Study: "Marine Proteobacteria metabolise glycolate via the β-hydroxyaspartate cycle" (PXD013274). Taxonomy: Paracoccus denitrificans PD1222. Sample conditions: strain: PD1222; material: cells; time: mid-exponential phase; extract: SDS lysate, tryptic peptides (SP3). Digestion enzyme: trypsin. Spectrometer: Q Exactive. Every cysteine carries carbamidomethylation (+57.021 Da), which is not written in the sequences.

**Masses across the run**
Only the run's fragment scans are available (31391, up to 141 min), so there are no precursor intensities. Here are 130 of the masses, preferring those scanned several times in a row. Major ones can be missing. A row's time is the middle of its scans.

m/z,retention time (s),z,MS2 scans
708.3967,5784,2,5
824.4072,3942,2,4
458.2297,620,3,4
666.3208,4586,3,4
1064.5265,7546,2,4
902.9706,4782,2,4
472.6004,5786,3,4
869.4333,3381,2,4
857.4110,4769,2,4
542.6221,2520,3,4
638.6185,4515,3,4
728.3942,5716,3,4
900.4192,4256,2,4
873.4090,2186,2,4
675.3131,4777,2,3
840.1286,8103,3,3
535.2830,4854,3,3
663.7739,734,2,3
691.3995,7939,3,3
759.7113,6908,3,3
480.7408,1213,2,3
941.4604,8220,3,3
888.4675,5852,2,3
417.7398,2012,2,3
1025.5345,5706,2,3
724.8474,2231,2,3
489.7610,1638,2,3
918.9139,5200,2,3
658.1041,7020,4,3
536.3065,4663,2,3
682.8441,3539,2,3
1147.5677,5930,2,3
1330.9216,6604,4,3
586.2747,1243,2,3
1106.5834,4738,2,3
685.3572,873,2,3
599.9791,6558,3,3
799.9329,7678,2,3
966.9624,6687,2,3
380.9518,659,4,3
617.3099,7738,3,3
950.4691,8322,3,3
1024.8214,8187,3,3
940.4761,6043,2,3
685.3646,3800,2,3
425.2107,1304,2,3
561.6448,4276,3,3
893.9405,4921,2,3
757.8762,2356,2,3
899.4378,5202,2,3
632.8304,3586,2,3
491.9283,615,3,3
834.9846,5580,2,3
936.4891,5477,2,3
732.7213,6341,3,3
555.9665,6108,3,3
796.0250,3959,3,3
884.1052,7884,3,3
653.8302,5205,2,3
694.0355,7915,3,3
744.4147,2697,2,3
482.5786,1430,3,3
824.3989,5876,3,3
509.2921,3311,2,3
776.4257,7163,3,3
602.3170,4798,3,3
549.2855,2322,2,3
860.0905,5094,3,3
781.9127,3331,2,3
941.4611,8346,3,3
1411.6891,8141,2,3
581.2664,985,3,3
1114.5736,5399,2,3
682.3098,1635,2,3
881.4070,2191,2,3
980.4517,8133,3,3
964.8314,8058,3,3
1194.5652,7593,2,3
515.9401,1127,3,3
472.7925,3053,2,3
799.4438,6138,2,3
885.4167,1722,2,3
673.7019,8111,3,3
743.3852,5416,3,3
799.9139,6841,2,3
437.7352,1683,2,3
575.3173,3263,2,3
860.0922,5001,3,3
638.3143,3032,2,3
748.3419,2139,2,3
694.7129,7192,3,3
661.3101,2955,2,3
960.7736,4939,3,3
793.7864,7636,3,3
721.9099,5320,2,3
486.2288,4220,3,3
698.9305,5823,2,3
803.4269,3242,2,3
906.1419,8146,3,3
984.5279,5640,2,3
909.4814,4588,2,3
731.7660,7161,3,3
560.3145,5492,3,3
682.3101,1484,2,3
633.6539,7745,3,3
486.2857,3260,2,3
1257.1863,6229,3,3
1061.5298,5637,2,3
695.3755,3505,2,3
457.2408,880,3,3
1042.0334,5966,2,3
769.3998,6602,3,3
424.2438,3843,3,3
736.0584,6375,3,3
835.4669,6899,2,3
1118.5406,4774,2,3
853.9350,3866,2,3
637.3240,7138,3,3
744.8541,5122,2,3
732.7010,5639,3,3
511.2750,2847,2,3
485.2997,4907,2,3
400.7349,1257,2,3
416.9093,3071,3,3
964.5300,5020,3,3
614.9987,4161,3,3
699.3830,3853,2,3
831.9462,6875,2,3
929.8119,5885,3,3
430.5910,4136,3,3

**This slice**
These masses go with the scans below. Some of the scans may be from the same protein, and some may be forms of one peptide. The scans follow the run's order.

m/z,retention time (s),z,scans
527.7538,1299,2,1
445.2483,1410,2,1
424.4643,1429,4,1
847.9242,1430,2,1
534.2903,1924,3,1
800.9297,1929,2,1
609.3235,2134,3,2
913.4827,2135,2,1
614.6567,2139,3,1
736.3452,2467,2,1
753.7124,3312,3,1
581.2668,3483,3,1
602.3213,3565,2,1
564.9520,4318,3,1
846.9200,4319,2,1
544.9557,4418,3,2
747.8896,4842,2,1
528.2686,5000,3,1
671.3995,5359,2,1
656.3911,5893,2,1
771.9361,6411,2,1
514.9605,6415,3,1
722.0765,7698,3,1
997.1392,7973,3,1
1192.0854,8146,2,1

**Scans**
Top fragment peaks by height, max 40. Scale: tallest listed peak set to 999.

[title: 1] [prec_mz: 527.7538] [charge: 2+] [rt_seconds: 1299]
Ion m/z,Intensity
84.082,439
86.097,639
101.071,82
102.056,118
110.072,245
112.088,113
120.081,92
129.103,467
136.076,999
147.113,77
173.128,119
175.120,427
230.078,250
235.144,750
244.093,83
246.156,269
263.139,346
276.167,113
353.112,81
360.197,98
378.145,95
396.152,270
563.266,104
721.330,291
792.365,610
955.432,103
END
Sequence: VYASAAEGMR
Match probability: 99%
Protein: Betaine aldehyde dehydrogenase (Pden_1897, A1B398)
Peak identities:
102.056 → immonium E
112.088 → immonium R-NH3
136.076 → immonium Y
175.120 → y(1)
235.144 → a(2)
263.139 → b(2)
563.266 → y(5)
721.330 → y(7)
792.365 → y(8)
955.432 → y(9)

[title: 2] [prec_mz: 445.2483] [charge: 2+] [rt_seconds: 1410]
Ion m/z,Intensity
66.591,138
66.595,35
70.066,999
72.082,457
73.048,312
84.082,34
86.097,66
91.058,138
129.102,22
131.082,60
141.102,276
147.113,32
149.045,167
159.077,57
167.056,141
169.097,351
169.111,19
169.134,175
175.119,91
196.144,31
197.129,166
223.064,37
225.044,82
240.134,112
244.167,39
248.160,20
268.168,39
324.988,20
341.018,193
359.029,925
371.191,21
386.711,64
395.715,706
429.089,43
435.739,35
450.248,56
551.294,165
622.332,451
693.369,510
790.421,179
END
Sequence: VPAATFQR
Match probability: 99%
Protein: DUF1190 domain-containing protein (Pden_1246, A1B1F7)
Peak identities:
70.066 → immonium P
72.082 → immonium V
141.102 → int(PA-CO)
169.097 → int(PA)
169.134 → a(2)
175.119 → y(1)
197.129 → b(2)
240.134 → int(PAA)
268.168 → b(3)
386.711 → y(7)-H2O^2
395.715 → y(7)^2
450.248 → y(3)
551.294 → y(4)
622.332 → y(5)
693.369 → y(6)
790.421 → y(7)

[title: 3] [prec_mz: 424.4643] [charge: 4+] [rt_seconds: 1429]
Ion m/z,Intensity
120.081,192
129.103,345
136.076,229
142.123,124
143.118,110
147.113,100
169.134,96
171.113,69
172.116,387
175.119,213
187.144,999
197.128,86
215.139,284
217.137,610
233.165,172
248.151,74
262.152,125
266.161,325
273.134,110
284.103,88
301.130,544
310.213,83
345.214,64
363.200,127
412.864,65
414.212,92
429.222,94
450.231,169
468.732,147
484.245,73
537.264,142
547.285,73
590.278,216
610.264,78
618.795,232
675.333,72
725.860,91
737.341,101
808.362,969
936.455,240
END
Sequence: MITIYHKPTCSTSR
Match probability: 99%
Protein: Arsenate reductase (Pden_2271, A1B4B9)
Peak identities:
136.076 → immonium Y
175.119 → y(1)
187.144 → int(IT-CO)
197.128 → int(IT-H2O)
215.139 → int(IT)
217.137 → a(2)
262.152 → y(2)
266.161 → int(HK)
273.134 → int(YH-CO)
301.130 → int(YH)
363.200 → y(3)
412.864 → y(10)^3
414.212 → int(IYH)
429.222 → int(YHK)
450.231 → y(4)
468.732 → y(8)^2
484.245 → y(12)^3
537.264 → y(9)^2
610.264 → y(5)
618.795 → y(10)^2
675.333 → y(11)^2
725.860 → y(12)^2
808.362 → y(7)
936.455 → y(8)

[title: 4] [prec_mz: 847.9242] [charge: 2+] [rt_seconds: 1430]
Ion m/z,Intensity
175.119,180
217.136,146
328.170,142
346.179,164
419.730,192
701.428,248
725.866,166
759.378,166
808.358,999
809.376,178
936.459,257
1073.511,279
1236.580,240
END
The same neutral mass as scan 3, in a different charge state and at about the same time. The peaks in common include that scan's y(1), y(7), y(8) and y(12)^2.
Sequence: MITIYHKPTCSTSR
Match probability: 99%
Protein: Arsenate reductase (Pden_2271, A1B4B9)
Peak identities:
175.119 → y(1)
217.136 → a(2)
328.170 → b(3)-H2O
346.179 → b(3)
725.866 → y(12)^2
759.378 → b(6)
808.358 → y(7)
936.459 → y(8)
1073.511 → y(9)
1236.580 → y(10)

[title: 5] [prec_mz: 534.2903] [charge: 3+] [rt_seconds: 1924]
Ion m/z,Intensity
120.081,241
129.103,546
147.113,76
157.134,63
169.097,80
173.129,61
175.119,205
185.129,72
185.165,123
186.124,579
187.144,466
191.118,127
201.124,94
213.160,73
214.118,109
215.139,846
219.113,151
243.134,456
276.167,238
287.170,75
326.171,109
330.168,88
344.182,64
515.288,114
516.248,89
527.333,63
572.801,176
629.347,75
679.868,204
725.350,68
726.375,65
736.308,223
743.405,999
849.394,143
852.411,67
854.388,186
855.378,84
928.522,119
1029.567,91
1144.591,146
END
Sequence: LETLDTGKPIQETR
Match probability: 99%
Protein: Betaine aldehyde dehydrogenase (Pden_1897, A1B398)
Peak identities:
175.119 → y(1)
186.124 → int(GK)
215.139 → a(2)
243.134 → b(2)
276.167 → y(2)
287.170 → int(TGK)
326.171 → b(3)-H2O
330.168 → int(TLD)
344.182 → b(3)
515.288 → y(9)^2
572.801 → y(10)^2
629.347 → y(11)^2
679.868 → y(12)^2
726.375 → y(6)-NH3
743.405 → y(6)
928.522 → y(8)
1029.567 → y(9)
1144.591 → y(10)

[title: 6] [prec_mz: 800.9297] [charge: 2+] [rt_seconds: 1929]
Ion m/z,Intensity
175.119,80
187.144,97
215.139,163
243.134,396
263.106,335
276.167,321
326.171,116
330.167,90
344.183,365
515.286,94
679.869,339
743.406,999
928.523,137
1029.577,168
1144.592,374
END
The same neutral mass as scan 5, at another charge and at about the same time. Shared peaks include scan 5's y(1), y(2), y(6), y(8), y(9), y(9)^2, y(10) and y(12)^2.
Sequence: LETLDTGKPIQETR
Match probability: 99%
Protein: Betaine aldehyde dehydrogenase (Pden_1897, A1B398)
Peak identities:
175.119 → y(1)
215.139 → a(2)
243.134 → b(2)
276.167 → y(2)
326.171 → b(3)-H2O
330.167 → int(TLD)
344.183 → b(3)
515.286 → y(9)^2
679.869 → y(12)^2
743.406 → y(6)
928.523 → y(8)
1029.577 → y(9)
1144.592 → y(10)

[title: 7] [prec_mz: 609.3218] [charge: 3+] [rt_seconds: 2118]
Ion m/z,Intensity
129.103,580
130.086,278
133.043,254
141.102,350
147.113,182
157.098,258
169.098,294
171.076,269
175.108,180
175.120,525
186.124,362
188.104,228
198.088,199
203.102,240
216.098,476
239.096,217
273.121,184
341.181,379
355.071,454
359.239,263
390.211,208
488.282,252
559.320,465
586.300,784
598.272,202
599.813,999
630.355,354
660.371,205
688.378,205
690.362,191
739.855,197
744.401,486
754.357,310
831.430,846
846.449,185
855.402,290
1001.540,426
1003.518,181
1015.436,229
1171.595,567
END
Sequence: APSTLGKPPMSAAQVSQR
Match probability: 90%
Protein: DUF1190 domain-containing protein (Pden_1246, A1B1F7)
Peak identities:
141.102 → a(2)
169.098 → b(2)
175.120 → y(1)
390.211 → y(3)
586.300 → y(11)^2
688.378 → y(6)
846.449 → y(8)
1171.595 → y(11)

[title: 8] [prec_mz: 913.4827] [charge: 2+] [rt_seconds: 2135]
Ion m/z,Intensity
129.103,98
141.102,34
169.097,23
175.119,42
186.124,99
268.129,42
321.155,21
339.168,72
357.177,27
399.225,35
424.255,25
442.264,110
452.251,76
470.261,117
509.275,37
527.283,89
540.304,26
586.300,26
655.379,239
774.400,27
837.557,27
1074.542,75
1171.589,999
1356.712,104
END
The same neutral mass as scan 7, in a different charge state and at about the same time. Shared peaks include that scan's b(2), y(1), y(11) and y(11)^2.
Sequence: APSTLGKPPMSAAQVSQR
Match probability: 90%
Protein: DUF1190 domain-containing protein (Pden_1246, A1B1F7)
Peak identities:
141.102 → a(2)
169.097 → b(2)
175.119 → y(1)
186.124 → int(GK)
339.168 → b(4)-H2O
357.177 → b(4)
399.225 → int(PSTL)
442.264 → a(5)
452.251 → b(5)-H2O
470.261 → b(5)
509.275 → b(6)-H2O
527.283 → b(6)
586.300 → y(11)^2
655.379 → b(7)
1074.542 → y(10)
1171.589 → y(11)
1356.712 → y(13)

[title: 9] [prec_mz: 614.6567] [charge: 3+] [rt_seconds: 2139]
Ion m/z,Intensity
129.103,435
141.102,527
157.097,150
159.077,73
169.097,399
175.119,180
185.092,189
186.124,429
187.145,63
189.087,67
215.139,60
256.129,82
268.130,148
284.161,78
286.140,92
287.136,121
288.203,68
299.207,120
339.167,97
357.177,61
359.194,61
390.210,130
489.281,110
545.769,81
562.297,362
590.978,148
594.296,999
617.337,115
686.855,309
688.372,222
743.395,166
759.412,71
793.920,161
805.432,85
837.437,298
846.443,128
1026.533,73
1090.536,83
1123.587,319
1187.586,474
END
Relative to scan 8, this peptide measures about 16.00 Da heavier. Shared peaks include that scan's b(2), b(4) and y(1). Shifted by that mass, divided by the ion's charge: scan 8's y(10) to 1090.536, y(11) to 1187.586, y(11)^2 to 594.296.
Sequence: APSTLGKPPM(ox)SAAQVSQR
Match probability: 99%
Protein: DUF1190 domain-containing protein (Pden_1246, A1B1F7)
Peak identities:
141.102 → a(2)
157.097 → int(PS-CO)
159.077 → int(SA)
169.097 → b(2)
175.119 → y(1)
185.092 → int(PS)
186.124 → int(GK)
187.145 → int(TL-CO)
189.087 → int(ST)
215.139 → int(TL)
256.129 → b(3)
268.130 → int(PST-H2O)
286.140 → int(PST)
299.207 → int(LGK)
339.167 → b(4)-H2O
357.177 → b(4)
359.194 → int(STLG)
390.210 → y(3)
489.281 → y(4)
545.769 → y(10)^2
562.297 → y(11)-CH4SO^2
590.978 → y(17)^3
594.296 → y(11)^2
617.337 → y(5)
686.855 → y(13)^2
688.372 → y(6)
743.395 → y(14)^2
759.412 → y(7)
793.920 → y(15)^2
837.437 → y(16)^2
846.443 → y(8)
1026.533 → y(10)-CH4SO
1090.536 → y(10)
1123.587 → y(11)-CH4SO
1187.586 → y(11)

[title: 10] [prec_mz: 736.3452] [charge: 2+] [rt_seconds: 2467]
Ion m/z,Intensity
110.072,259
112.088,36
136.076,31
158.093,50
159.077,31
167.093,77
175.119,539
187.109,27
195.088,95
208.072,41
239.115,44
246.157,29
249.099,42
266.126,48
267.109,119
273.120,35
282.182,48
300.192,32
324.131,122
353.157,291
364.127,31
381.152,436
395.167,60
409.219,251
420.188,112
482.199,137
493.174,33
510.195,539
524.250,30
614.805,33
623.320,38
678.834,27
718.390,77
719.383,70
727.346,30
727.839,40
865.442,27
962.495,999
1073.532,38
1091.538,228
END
Sequence: DAGHEPEIVDYAR
Match probability: 99%
Protein: Arsenate reductase (Pden_2271, A1B4B9)
Peak identities:
110.072 → immonium H
112.088 → immonium R-NH3
136.076 → immonium Y
158.093 → y(1)-NH3
159.077 → a(2)
167.093 → int(GH-CO)
175.119 → y(1)
195.088 → int(GH)
239.115 → int(HE-CO)
246.157 → y(2)
249.099 → int(HE-H2O)
266.126 → int(AGH)
267.109 → int(HE)
324.131 → int(GHE)
353.157 → a(4)
381.152 → b(4)
395.167 → int(AGHE)
409.219 → y(3)
482.199 → a(5)
510.195 → b(5)
524.250 → y(4)
614.805 → y(10)^2
623.320 → y(5)
678.834 → y(12)^2
718.390 → y(6)-H2O
727.346 → prec-H2O^2
727.839 → prec-NH3^2
865.442 → y(7)
962.495 → y(8)
1073.532 → y(9)-H2O
1091.538 → y(9)

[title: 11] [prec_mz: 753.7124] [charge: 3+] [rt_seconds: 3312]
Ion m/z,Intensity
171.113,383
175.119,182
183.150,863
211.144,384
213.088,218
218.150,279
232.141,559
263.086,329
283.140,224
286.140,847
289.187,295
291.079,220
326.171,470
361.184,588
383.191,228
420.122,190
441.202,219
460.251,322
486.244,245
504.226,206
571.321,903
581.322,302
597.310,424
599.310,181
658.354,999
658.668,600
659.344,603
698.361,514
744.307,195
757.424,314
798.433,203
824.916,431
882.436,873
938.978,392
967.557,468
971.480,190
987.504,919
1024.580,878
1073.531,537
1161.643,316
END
Sequence: IGDPLDEETQHGPIVSPGQAAK
Match probability: 99%
Protein: Betaine aldehyde dehydrogenase (Pden_1897, A1B398)
Peak identities:
171.113 → b(2)
183.150 → int(PL-CO)
211.144 → int(PL)
213.088 → int(DP)
218.150 → y(2)
283.140 → int(PGQ)
286.140 → b(3)
289.187 → y(3)
326.171 → int(DPL)
383.191 → b(4)
441.202 → int(DPLD)
571.321 → y(6)
581.322 → y(12)^2
658.354 → y(7)
658.668 → y(19)^3
757.424 → y(8)
824.916 → y(16)^2
882.436 → y(17)^2
938.978 → y(18)^2
967.557 → y(10)
987.504 → y(19)^2
1024.580 → y(11)
1073.531 → y(21)^2
1161.643 → y(12)

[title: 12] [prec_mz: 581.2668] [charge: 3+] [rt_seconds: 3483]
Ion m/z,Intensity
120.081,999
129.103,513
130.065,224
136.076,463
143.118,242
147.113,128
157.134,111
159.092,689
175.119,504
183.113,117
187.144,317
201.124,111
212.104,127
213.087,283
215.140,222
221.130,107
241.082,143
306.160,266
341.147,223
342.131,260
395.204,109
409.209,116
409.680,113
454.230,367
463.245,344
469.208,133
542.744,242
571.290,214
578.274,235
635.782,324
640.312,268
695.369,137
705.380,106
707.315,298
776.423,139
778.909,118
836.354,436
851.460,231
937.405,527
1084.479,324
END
Sequence: QETLWFTEEDCRK
Match probability: 99%
Protein: DUF1190 domain-containing protein (Pden_1246, A1B1F7)
Peak identities:
120.081 → immonium F
129.103 → y(1)-H2O
147.113 → y(1)
159.092 → immonium W
187.144 → int(TL-CO)
215.140 → int(TL)
241.082 → b(2)-NH3
341.147 → b(3)-H2O
342.131 → b(3)-NH3
409.680 → y(6)-H2O^2
454.230 → b(4)-H2O
463.245 → y(3)
469.208 → y(7)^2
542.744 → y(8)^2
578.274 → y(4)
635.782 → y(9)^2
640.312 → b(5)-H2O
707.315 → y(5)
836.354 → y(6)
937.405 → y(7)
1084.479 → y(8)

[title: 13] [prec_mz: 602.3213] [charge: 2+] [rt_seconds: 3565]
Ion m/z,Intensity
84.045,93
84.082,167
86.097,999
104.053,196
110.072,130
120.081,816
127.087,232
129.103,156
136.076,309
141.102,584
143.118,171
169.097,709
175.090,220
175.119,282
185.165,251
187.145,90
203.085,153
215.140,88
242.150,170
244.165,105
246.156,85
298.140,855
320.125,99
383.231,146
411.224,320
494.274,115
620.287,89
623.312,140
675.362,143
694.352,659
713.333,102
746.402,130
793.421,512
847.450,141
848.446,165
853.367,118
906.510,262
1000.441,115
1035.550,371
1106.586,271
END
Sequence: PAELVAETFAR
Match probability: 99%
Protein: Arsenate reductase (Pden_2271, A1B4B9)
Peak identities:
84.045 → immonium E-H2O
86.097 → immonium L/I
120.081 → immonium F
141.102 → a(2)
169.097 → b(2)
175.119 → y(1)
246.156 → y(2)
298.140 → b(3)
383.231 → a(4)
411.224 → b(4)
494.274 → y(4)
623.312 → y(5)
694.352 → y(6)
793.421 → y(7)
906.510 → y(8)
1035.550 → y(9)
1106.586 → y(10)

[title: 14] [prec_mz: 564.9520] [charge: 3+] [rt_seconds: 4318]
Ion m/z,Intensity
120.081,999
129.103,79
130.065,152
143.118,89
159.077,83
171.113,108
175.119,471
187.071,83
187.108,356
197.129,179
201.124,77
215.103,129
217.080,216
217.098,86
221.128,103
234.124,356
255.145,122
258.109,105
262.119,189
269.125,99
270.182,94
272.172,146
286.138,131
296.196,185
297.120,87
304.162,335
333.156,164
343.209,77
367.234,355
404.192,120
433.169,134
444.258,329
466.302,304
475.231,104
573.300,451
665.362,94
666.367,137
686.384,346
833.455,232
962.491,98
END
Sequence: NFAAAQQEFLETAPR
Match probability: 99%
Protein: DUF1190 domain-containing protein (Pden_1246, A1B1F7)
Peak identities:
120.081 → immonium F
175.119 → y(1)
234.124 → a(2)
255.145 → y(2)-NH3
258.109 → int(QE)
262.119 → b(2)
272.172 → y(2)
333.156 → b(3)
343.209 → y(3)
404.192 → b(4)
444.258 → y(4)
475.231 → b(5)
573.300 → y(5)
686.384 → y(6)
833.455 → y(7)
962.491 → y(8)

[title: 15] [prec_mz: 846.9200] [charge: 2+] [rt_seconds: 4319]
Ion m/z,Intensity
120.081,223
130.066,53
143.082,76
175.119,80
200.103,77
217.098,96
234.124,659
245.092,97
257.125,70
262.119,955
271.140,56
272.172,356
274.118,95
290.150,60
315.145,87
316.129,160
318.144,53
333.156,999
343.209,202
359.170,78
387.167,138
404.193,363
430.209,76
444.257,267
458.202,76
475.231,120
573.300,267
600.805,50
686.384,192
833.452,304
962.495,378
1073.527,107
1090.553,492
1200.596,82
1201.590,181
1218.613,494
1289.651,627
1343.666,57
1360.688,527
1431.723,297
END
Same neutral mass as scan 14, in a different charge state and at about the same time. The peaks in common include scan 14's y(1), y(2), y(3), y(4), y(5), y(6), y(7) and y(8).
Sequence: NFAAAQQEFLETAPR
Match probability: 99%
Protein: DUF1190 domain-containing protein (Pden_1246, A1B1F7)
Peak identities:
120.081 → immonium F
143.082 → int(AA)
175.119 → y(1)
200.103 → int(AQ)
234.124 → a(2)
245.092 → b(2)-NH3
257.125 → int(QQ)
262.119 → b(2)
271.140 → int(AAQ)
272.172 → y(2)
290.150 → int(FAA)
315.145 → b(3)-H2O
316.129 → b(3)-NH3
333.156 → b(3)
343.209 → y(3)
387.167 → b(4)-NH3
404.193 → b(4)
444.257 → y(4)
458.202 → b(5)-NH3
475.231 → b(5)
573.300 → y(5)
600.805 → y(10)-H2O^2
686.384 → y(6)
833.452 → y(7)
962.495 → y(8)
1073.527 → y(9)-NH3
1090.553 → y(9)
1200.596 → y(10)-H2O
1201.590 → y(10)-NH3
1218.613 → y(10)
1289.651 → y(11)
1343.666 → y(12)-NH3
1360.688 → y(12)
1431.723 → y(13)

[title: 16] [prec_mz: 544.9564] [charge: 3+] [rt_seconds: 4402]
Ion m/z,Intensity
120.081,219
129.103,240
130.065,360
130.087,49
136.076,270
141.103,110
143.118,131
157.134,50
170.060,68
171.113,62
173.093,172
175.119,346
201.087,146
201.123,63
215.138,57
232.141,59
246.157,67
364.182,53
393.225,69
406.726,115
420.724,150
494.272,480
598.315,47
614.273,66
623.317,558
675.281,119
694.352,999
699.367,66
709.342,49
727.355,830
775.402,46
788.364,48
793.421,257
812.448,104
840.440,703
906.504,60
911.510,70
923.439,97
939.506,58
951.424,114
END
Relative to scan 13, this peptide measures about 429.22 Da heavier. Recurring here: that scan's y(1), y(2), y(4), y(5), y(6), y(7) and y(8). Moved by the same mass: that scan's b(2) to 598.315 (b(5) here), b(3) to 727.355 (b(6) here), b(4) to 840.440 (b(7) here).
Sequence: LCRPAELVAETFAR
Match probability: 99%
Protein: Arsenate reductase (Pden_2271, A1B4B9)
Peak identities:
120.081 → immonium F
143.118 → int(VA-CO)
171.113 → int(VA)
173.093 → int(AE-CO)
175.119 → y(1)
201.087 → int(AE)
246.157 → y(2)
364.182 → b(6)^2
393.225 → y(3)
420.724 → b(7)^2
494.272 → y(4)
598.315 → b(5)
623.317 → y(5)
694.352 → y(6)
709.342 → b(6)-H2O
727.355 → b(6)
793.421 → y(7)
812.448 → a(7)
840.440 → b(7)
906.504 → y(8)
911.510 → a(8)
939.506 → b(8)

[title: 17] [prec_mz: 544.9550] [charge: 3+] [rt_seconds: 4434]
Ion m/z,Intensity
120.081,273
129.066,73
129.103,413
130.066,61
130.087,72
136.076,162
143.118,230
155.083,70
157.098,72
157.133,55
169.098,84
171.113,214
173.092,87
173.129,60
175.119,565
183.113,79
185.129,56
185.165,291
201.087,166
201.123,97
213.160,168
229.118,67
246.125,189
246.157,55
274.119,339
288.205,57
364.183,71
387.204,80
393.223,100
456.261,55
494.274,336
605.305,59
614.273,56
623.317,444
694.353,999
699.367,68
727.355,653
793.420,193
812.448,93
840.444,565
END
Same precursor as scan 16. Shared peaks include that scan's b(7), y(1), y(2), y(3), y(4), y(5), y(6) and y(7).
Sequence: LCRPAELVAETFAR
Match probability: 99%
Protein: Arsenate reductase (Pden_2271, A1B4B9)
Peak identities:
120.081 → immonium F
143.118 → int(VA-CO)
169.098 → int(PA)
171.113 → int(VA)
173.092 → int(AE-CO)
175.119 → y(1)
185.165 → int(LV-CO)
201.087 → int(AE)
213.160 → int(LV)
246.125 → a(2)
246.157 → y(2)
274.119 → b(2)
364.183 → b(6)^2
393.223 → y(3)
494.274 → y(4)
605.305 → y(5)-H2O
623.317 → y(5)
694.353 → y(6)
699.367 → a(6)
727.355 → b(6)
793.420 → y(7)
812.448 → a(7)
840.444 → b(7)

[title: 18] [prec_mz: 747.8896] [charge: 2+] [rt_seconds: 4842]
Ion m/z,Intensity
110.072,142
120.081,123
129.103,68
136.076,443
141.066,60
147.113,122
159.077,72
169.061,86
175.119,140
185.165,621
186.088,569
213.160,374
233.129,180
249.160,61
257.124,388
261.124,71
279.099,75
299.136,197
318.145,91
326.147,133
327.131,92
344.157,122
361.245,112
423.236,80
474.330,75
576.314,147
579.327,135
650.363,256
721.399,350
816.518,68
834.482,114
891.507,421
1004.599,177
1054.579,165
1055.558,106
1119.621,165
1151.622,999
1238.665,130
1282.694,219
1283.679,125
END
Sequence: ANASPYGLAAGVFTR
Match probability: 99%
Protein: Betaine aldehyde dehydrogenase (Pden_1897, A1B398)
Peak identities:
120.081 → immonium F
136.076 → immonium Y
141.066 → int(AS-H2O)
159.077 → int(AS)
169.061 → b(2)-NH3
175.119 → y(1)
186.088 → b(2)
233.129 → int(PY-CO)
257.124 → b(3)
261.124 → int(PY)
318.145 → int(PYG)
326.147 → b(4)-H2O
327.131 → b(4)-NH3
344.157 → b(4)
423.236 → y(3)
576.314 → y(11)^2
579.327 → y(5)
650.363 → y(6)
721.399 → y(7)
834.482 → y(8)
891.507 → y(9)
1054.579 → y(10)
1151.622 → y(11)
1238.665 → y(12)
Further peaks fit a co-eluting peptide: VLYDSTTQLITLK (2+), giving y(1) 147.113, b(2) 213.160, y(3) 361.245, y(4) 474.330, y(7) 816.518, y(9) 1004.599, y(10) 1119.621, y(11) 1282.694

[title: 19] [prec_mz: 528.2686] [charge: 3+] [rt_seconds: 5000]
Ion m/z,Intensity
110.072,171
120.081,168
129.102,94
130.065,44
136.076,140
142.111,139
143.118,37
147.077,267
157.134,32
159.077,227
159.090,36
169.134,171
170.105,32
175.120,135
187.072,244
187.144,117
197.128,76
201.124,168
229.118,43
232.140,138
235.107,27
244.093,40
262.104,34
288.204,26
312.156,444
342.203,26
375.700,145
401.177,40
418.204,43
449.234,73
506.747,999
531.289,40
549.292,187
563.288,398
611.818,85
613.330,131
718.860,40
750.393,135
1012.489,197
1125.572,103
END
Sequence: REDVLHFDIPVDAG
Match probability: 99%
Protein: Gentamicin 3'-N-acetyltransferase (Pden_3159, A1B6U6)
Peak identities:
110.072 → immonium H
120.081 → immonium F
147.077 → y(2)
159.077 → int(DA-CO)
169.134 → int(PV-CO)
187.072 → int(DA)
197.128 → int(PV)
201.124 → int(DI-CO)
229.118 → int(DI)
244.093 → y(3)-H2O
262.104 → y(3)
312.156 → int(PVD)
375.700 → b(6)^2
401.177 → b(3)
449.234 → b(7)^2
506.747 → b(8)^2
563.288 → b(9)^2
611.818 → b(10)^2
613.330 → b(5)
718.860 → b(12)^2
750.393 → b(6)
1012.489 → b(8)
1125.572 → b(9)

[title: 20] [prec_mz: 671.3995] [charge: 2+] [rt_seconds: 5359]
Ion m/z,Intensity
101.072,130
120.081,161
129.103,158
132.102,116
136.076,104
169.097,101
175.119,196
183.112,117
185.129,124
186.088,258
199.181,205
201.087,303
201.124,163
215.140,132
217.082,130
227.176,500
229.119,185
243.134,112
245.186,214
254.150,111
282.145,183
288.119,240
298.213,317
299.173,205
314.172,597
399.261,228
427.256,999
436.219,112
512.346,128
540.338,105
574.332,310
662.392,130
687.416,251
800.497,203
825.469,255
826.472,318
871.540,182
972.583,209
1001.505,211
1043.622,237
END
Sequence: QGIATALIGTLQR
Match probability: 99%
Protein: a variant or close relative of Gentamicin 3'-N-acetyltransferase (Pden_3159, A1B6U6)
Peak identities:
101.072 → a(1)
175.119 → y(1)
186.088 → b(2)
282.145 → b(3)-NH3
298.213 → int(ALI)
299.173 → b(3)
399.261 → int(TALI)
574.332 → y(5)
662.392 → prec-H2O^2
687.416 → y(6)
800.497 → y(7)
871.540 → y(8)
972.583 → y(9)
1043.622 → y(10)

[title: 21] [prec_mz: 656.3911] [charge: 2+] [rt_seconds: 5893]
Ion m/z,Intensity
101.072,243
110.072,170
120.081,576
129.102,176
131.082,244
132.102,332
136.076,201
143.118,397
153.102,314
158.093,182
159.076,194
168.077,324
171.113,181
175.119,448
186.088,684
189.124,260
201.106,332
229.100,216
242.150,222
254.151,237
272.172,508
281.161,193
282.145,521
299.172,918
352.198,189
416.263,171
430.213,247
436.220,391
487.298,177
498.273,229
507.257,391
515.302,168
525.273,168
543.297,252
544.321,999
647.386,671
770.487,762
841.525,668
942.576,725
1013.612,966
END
Sequence: QGIATALIGALQR
Match probability: 99%
Protein: Gentamicin 3'-N-acetyltransferase (Pden_3159, A1B6U6)
Peak identities:
101.072 → a(1)
143.118 → int(GI-CO)
158.093 → a(2)
168.077 → b(2)-H2O
171.113 → int(GI)
175.119 → y(1)
186.088 → b(2)
242.150 → int(LQ)
281.161 → b(3)-H2O
282.145 → b(3)-NH3
299.172 → b(3)
352.198 → b(4)-H2O
416.263 → y(3)
487.298 → y(4)
544.321 → y(5)
647.386 → prec-H2O^2
770.487 → y(7)
841.525 → y(8)
942.576 → y(9)
1013.612 → y(10)

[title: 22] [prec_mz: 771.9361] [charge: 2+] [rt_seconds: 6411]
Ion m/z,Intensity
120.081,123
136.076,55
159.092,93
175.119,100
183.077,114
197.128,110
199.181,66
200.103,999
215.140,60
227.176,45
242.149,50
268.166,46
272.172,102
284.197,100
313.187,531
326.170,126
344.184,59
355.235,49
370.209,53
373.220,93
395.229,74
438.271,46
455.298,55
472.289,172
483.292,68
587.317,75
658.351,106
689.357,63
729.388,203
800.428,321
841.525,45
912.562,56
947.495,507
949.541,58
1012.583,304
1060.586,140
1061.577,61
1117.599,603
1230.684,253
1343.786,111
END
Sequence: AQLLGLFAAADVTPR
Match probability: 99%
Protein: Arsenate reductase (Pden_2271, A1B4B9)
Peak identities:
120.081 → immonium F
175.119 → y(1)
183.077 → b(2)-NH3
199.181 → int(LL-CO)
200.103 → b(2)
227.176 → int(LL)
242.149 → int(QL)
272.172 → y(2)
284.197 → int(LLG)
313.187 → b(3)
355.235 → int(QLL)
373.220 → y(3)
455.298 → a(5)
472.289 → y(4)
483.292 → b(5)
587.317 → y(5)
658.351 → y(6)
729.388 → y(7)
800.428 → y(8)
947.495 → y(9)
1060.586 → y(10)
1117.599 → y(11)
1230.684 → y(12)

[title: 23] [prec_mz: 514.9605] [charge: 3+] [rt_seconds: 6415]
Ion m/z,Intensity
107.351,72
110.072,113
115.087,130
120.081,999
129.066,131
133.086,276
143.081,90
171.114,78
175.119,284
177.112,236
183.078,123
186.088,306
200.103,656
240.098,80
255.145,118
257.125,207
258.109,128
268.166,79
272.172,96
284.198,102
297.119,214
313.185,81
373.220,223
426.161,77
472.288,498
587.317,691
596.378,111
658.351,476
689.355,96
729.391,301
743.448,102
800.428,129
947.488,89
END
Same neutral mass as scan 22, at another charge and at about the same time. Recurring here: that scan's y(2), y(3), y(4), y(5), y(6), y(7), y(8) and y(9).
Sequence: AQLLGLFAAADVTPR
Match probability: 99%
Protein: Arsenate reductase (Pden_2271, A1B4B9)
Peak identities:
115.087 → int(AA-CO)
120.081 → immonium F
143.081 → int(AA)
171.114 → int(LG)
175.119 → y(1)
183.078 → b(2)-NH3
200.103 → b(2)
255.145 → y(2)-NH3
258.109 → int(AAD)
272.172 → y(2)
284.198 → int(LLG)
313.185 → b(3)
373.220 → y(3)
472.288 → y(4)
587.317 → y(5)
596.378 → b(6)
658.351 → y(6)
729.391 → y(7)
743.448 → b(7)
800.428 → y(8)
947.488 → y(9)

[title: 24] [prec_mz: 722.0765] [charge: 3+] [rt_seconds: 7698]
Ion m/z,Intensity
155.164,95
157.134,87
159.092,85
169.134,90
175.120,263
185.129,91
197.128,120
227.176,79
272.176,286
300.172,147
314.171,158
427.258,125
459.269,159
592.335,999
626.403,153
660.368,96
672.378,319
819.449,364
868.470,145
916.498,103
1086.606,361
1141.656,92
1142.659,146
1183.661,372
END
Sequence: LAEILAEAGLPPGIFNVVQGR
Match probability: 99%
Protein: Betaine aldehyde dehydrogenase (Pden_1897, A1B398)
Peak identities:
157.134 → a(2)
175.120 → y(1)
185.129 → b(2)
227.176 → int(IL)
314.171 → b(3)
427.258 → b(4)
459.269 → y(4)
592.335 → y(11)^2
672.378 → y(6)
819.449 → y(7)
868.470 → b(9)
1086.606 → y(10)
1183.661 → y(11)

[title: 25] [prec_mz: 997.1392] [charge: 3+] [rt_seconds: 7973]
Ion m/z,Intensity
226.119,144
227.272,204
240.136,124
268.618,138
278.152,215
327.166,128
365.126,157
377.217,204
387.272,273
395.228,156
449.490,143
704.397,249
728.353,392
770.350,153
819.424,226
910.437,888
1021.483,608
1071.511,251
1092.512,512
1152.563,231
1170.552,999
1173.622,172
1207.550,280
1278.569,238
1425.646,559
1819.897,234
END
Sequence: LVCGGPGEGPFVPPTVFADASDDMWIVR
Match probability: 90%
Protein: Betaine aldehyde dehydrogenase (Pden_1897, A1B398)
Peak identities:
387.272 → y(3)
395.228 → int(VPPT)
704.397 → y(5)
770.350 → b(8)
819.424 → y(6)
910.437 → y(16)^2
1021.483 → y(8)
1071.511 → b(11)
1092.512 → y(9)
1152.563 → b(12)-H2O
1170.552 → b(12)
1207.550 → y(10)
1278.569 → y(11)
1425.646 → y(12)
1819.897 → y(16)

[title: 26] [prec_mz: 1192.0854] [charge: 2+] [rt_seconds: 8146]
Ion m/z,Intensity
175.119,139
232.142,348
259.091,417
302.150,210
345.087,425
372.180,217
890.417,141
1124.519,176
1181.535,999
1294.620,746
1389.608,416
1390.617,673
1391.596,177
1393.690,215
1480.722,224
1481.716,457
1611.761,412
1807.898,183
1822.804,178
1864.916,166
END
Sequence: EEIFGPVMSVLGFSSEDEVVGR
Match probability: 90%
Protein: Betaine aldehyde dehydrogenase (Pden_1897, A1B398)
Peak identities:
175.119 → y(1)
232.142 → y(2)
259.091 → b(2)
302.150 → int(FGP)
372.180 → b(3)
890.417 → y(8)
1124.519 → y(10)
1181.535 → y(11)
1294.620 → y(12)
1393.690 → y(13)
1480.722 → y(14)
1611.761 → y(15)
1807.898 → y(17)
1864.916 → y(18)

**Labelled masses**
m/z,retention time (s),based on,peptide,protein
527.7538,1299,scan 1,VYASAAEGMR,Betaine aldehyde dehydrogenase (A1B398)
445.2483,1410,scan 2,VPAATFQR,DUF1190 domain-containing protein (A1B1F7)
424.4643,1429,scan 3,MITIYHKPTCSTSR,Arsenate reductase (A1B4B9)
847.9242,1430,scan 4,MITIYHKPTCSTSR,Arsenate reductase (A1B4B9)
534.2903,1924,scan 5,LETLDTGKPIQETR,Betaine aldehyde dehydrogenase (A1B398)
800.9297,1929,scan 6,LETLDTGKPIQETR,Betaine aldehyde dehydrogenase (A1B398)
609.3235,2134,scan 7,APSTLGKPPMSAAQVSQR,DUF1190 domain-containing protein (A1B1F7)
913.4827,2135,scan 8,APSTLGKPPMSAAQVSQR,DUF1190 domain-containing protein (A1B1F7)
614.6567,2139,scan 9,APSTLGKPPM(ox)SAAQVSQR,DUF1190 domain-containing protein (A1B1F7)
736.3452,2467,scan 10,DAGHEPEIVDYAR,Arsenate reductase (A1B4B9)
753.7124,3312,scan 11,IGDPLDEETQHGPIVSPGQAAK,Betaine aldehyde dehydrogenase (A1B398)
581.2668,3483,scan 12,QETLWFTEEDCRK,DUF1190 domain-containing protein (A1B1F7)
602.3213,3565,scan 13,PAELVAETFAR,Arsenate reductase (A1B4B9)
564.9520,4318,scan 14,NFAAAQQEFLETAPR,DUF1190 domain-containing protein (A1B1F7)
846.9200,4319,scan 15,NFAAAQQEFLETAPR,DUF1190 domain-containing protein (A1B1F7)
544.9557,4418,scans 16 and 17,LCRPAELVAETFAR,Arsenate reductase (A1B4B9)
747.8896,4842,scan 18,ANASPYGLAAGVFTR,Betaine aldehyde dehydrogenase (A1B398)
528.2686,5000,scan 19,REDVLHFDIPVDAG,Gentamicin 3'-N-acetyltransferase (A1B6U6)
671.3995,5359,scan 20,QGIATALIGTLQR,a variant or close relative of Gentamicin 3'-N-acetyltransferase (A1B6U6)
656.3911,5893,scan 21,QGIATALIGALQR,Gentamicin 3'-N-acetyltransferase (A1B6U6)
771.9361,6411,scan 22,AQLLGLFAAADVTPR,Arsenate reductase (A1B4B9)
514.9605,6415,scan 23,AQLLGLFAAADVTPR,Arsenate reductase (A1B4B9)
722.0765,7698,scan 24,LAEILAEAGLPPGIFNVVQGR,Betaine aldehyde dehydrogenase (A1B398)
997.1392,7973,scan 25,LVCGGPGEGPFVPPTVFADASDDMWIVR,Betaine aldehyde dehydrogenase (A1B398)
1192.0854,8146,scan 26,EEIFGPVMSVLGFSSEDEVVGR,Betaine aldehyde dehydrogenase (A1B398)

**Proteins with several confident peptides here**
- Scans 1, 5, 6, 11, 18, 24, 25 and 26: 7 peptides of Betaine aldehyde dehydrogenase (Pden_1897, A1B398). These scans cover residues 90-103, 188-208, 236-245, 313-334 and 349-413 of its 481 residues.
- Scans 2, 7, 8, 9, 12, 14 and 15: 4 peptides of DUF1190 domain-containing protein (Pden_1246, A1B1F7). These scans cover residues 50-77 and 162-187 of its 206 residues.
- Scans 3, 4, 10, 13, 16, 17, 22 and 23: 5 peptides of Arsenate reductase (Pden_2271, A1B4B9). These scans cover residues 1-14, 22-34, 40-54 and 101-114 of its 114 residues.
- Scans 19, 20 and 21: 3 peptides of Gentamicin 3'-N-acetyltransferase (Pden_3159, A1B6U6) or of its close relatives.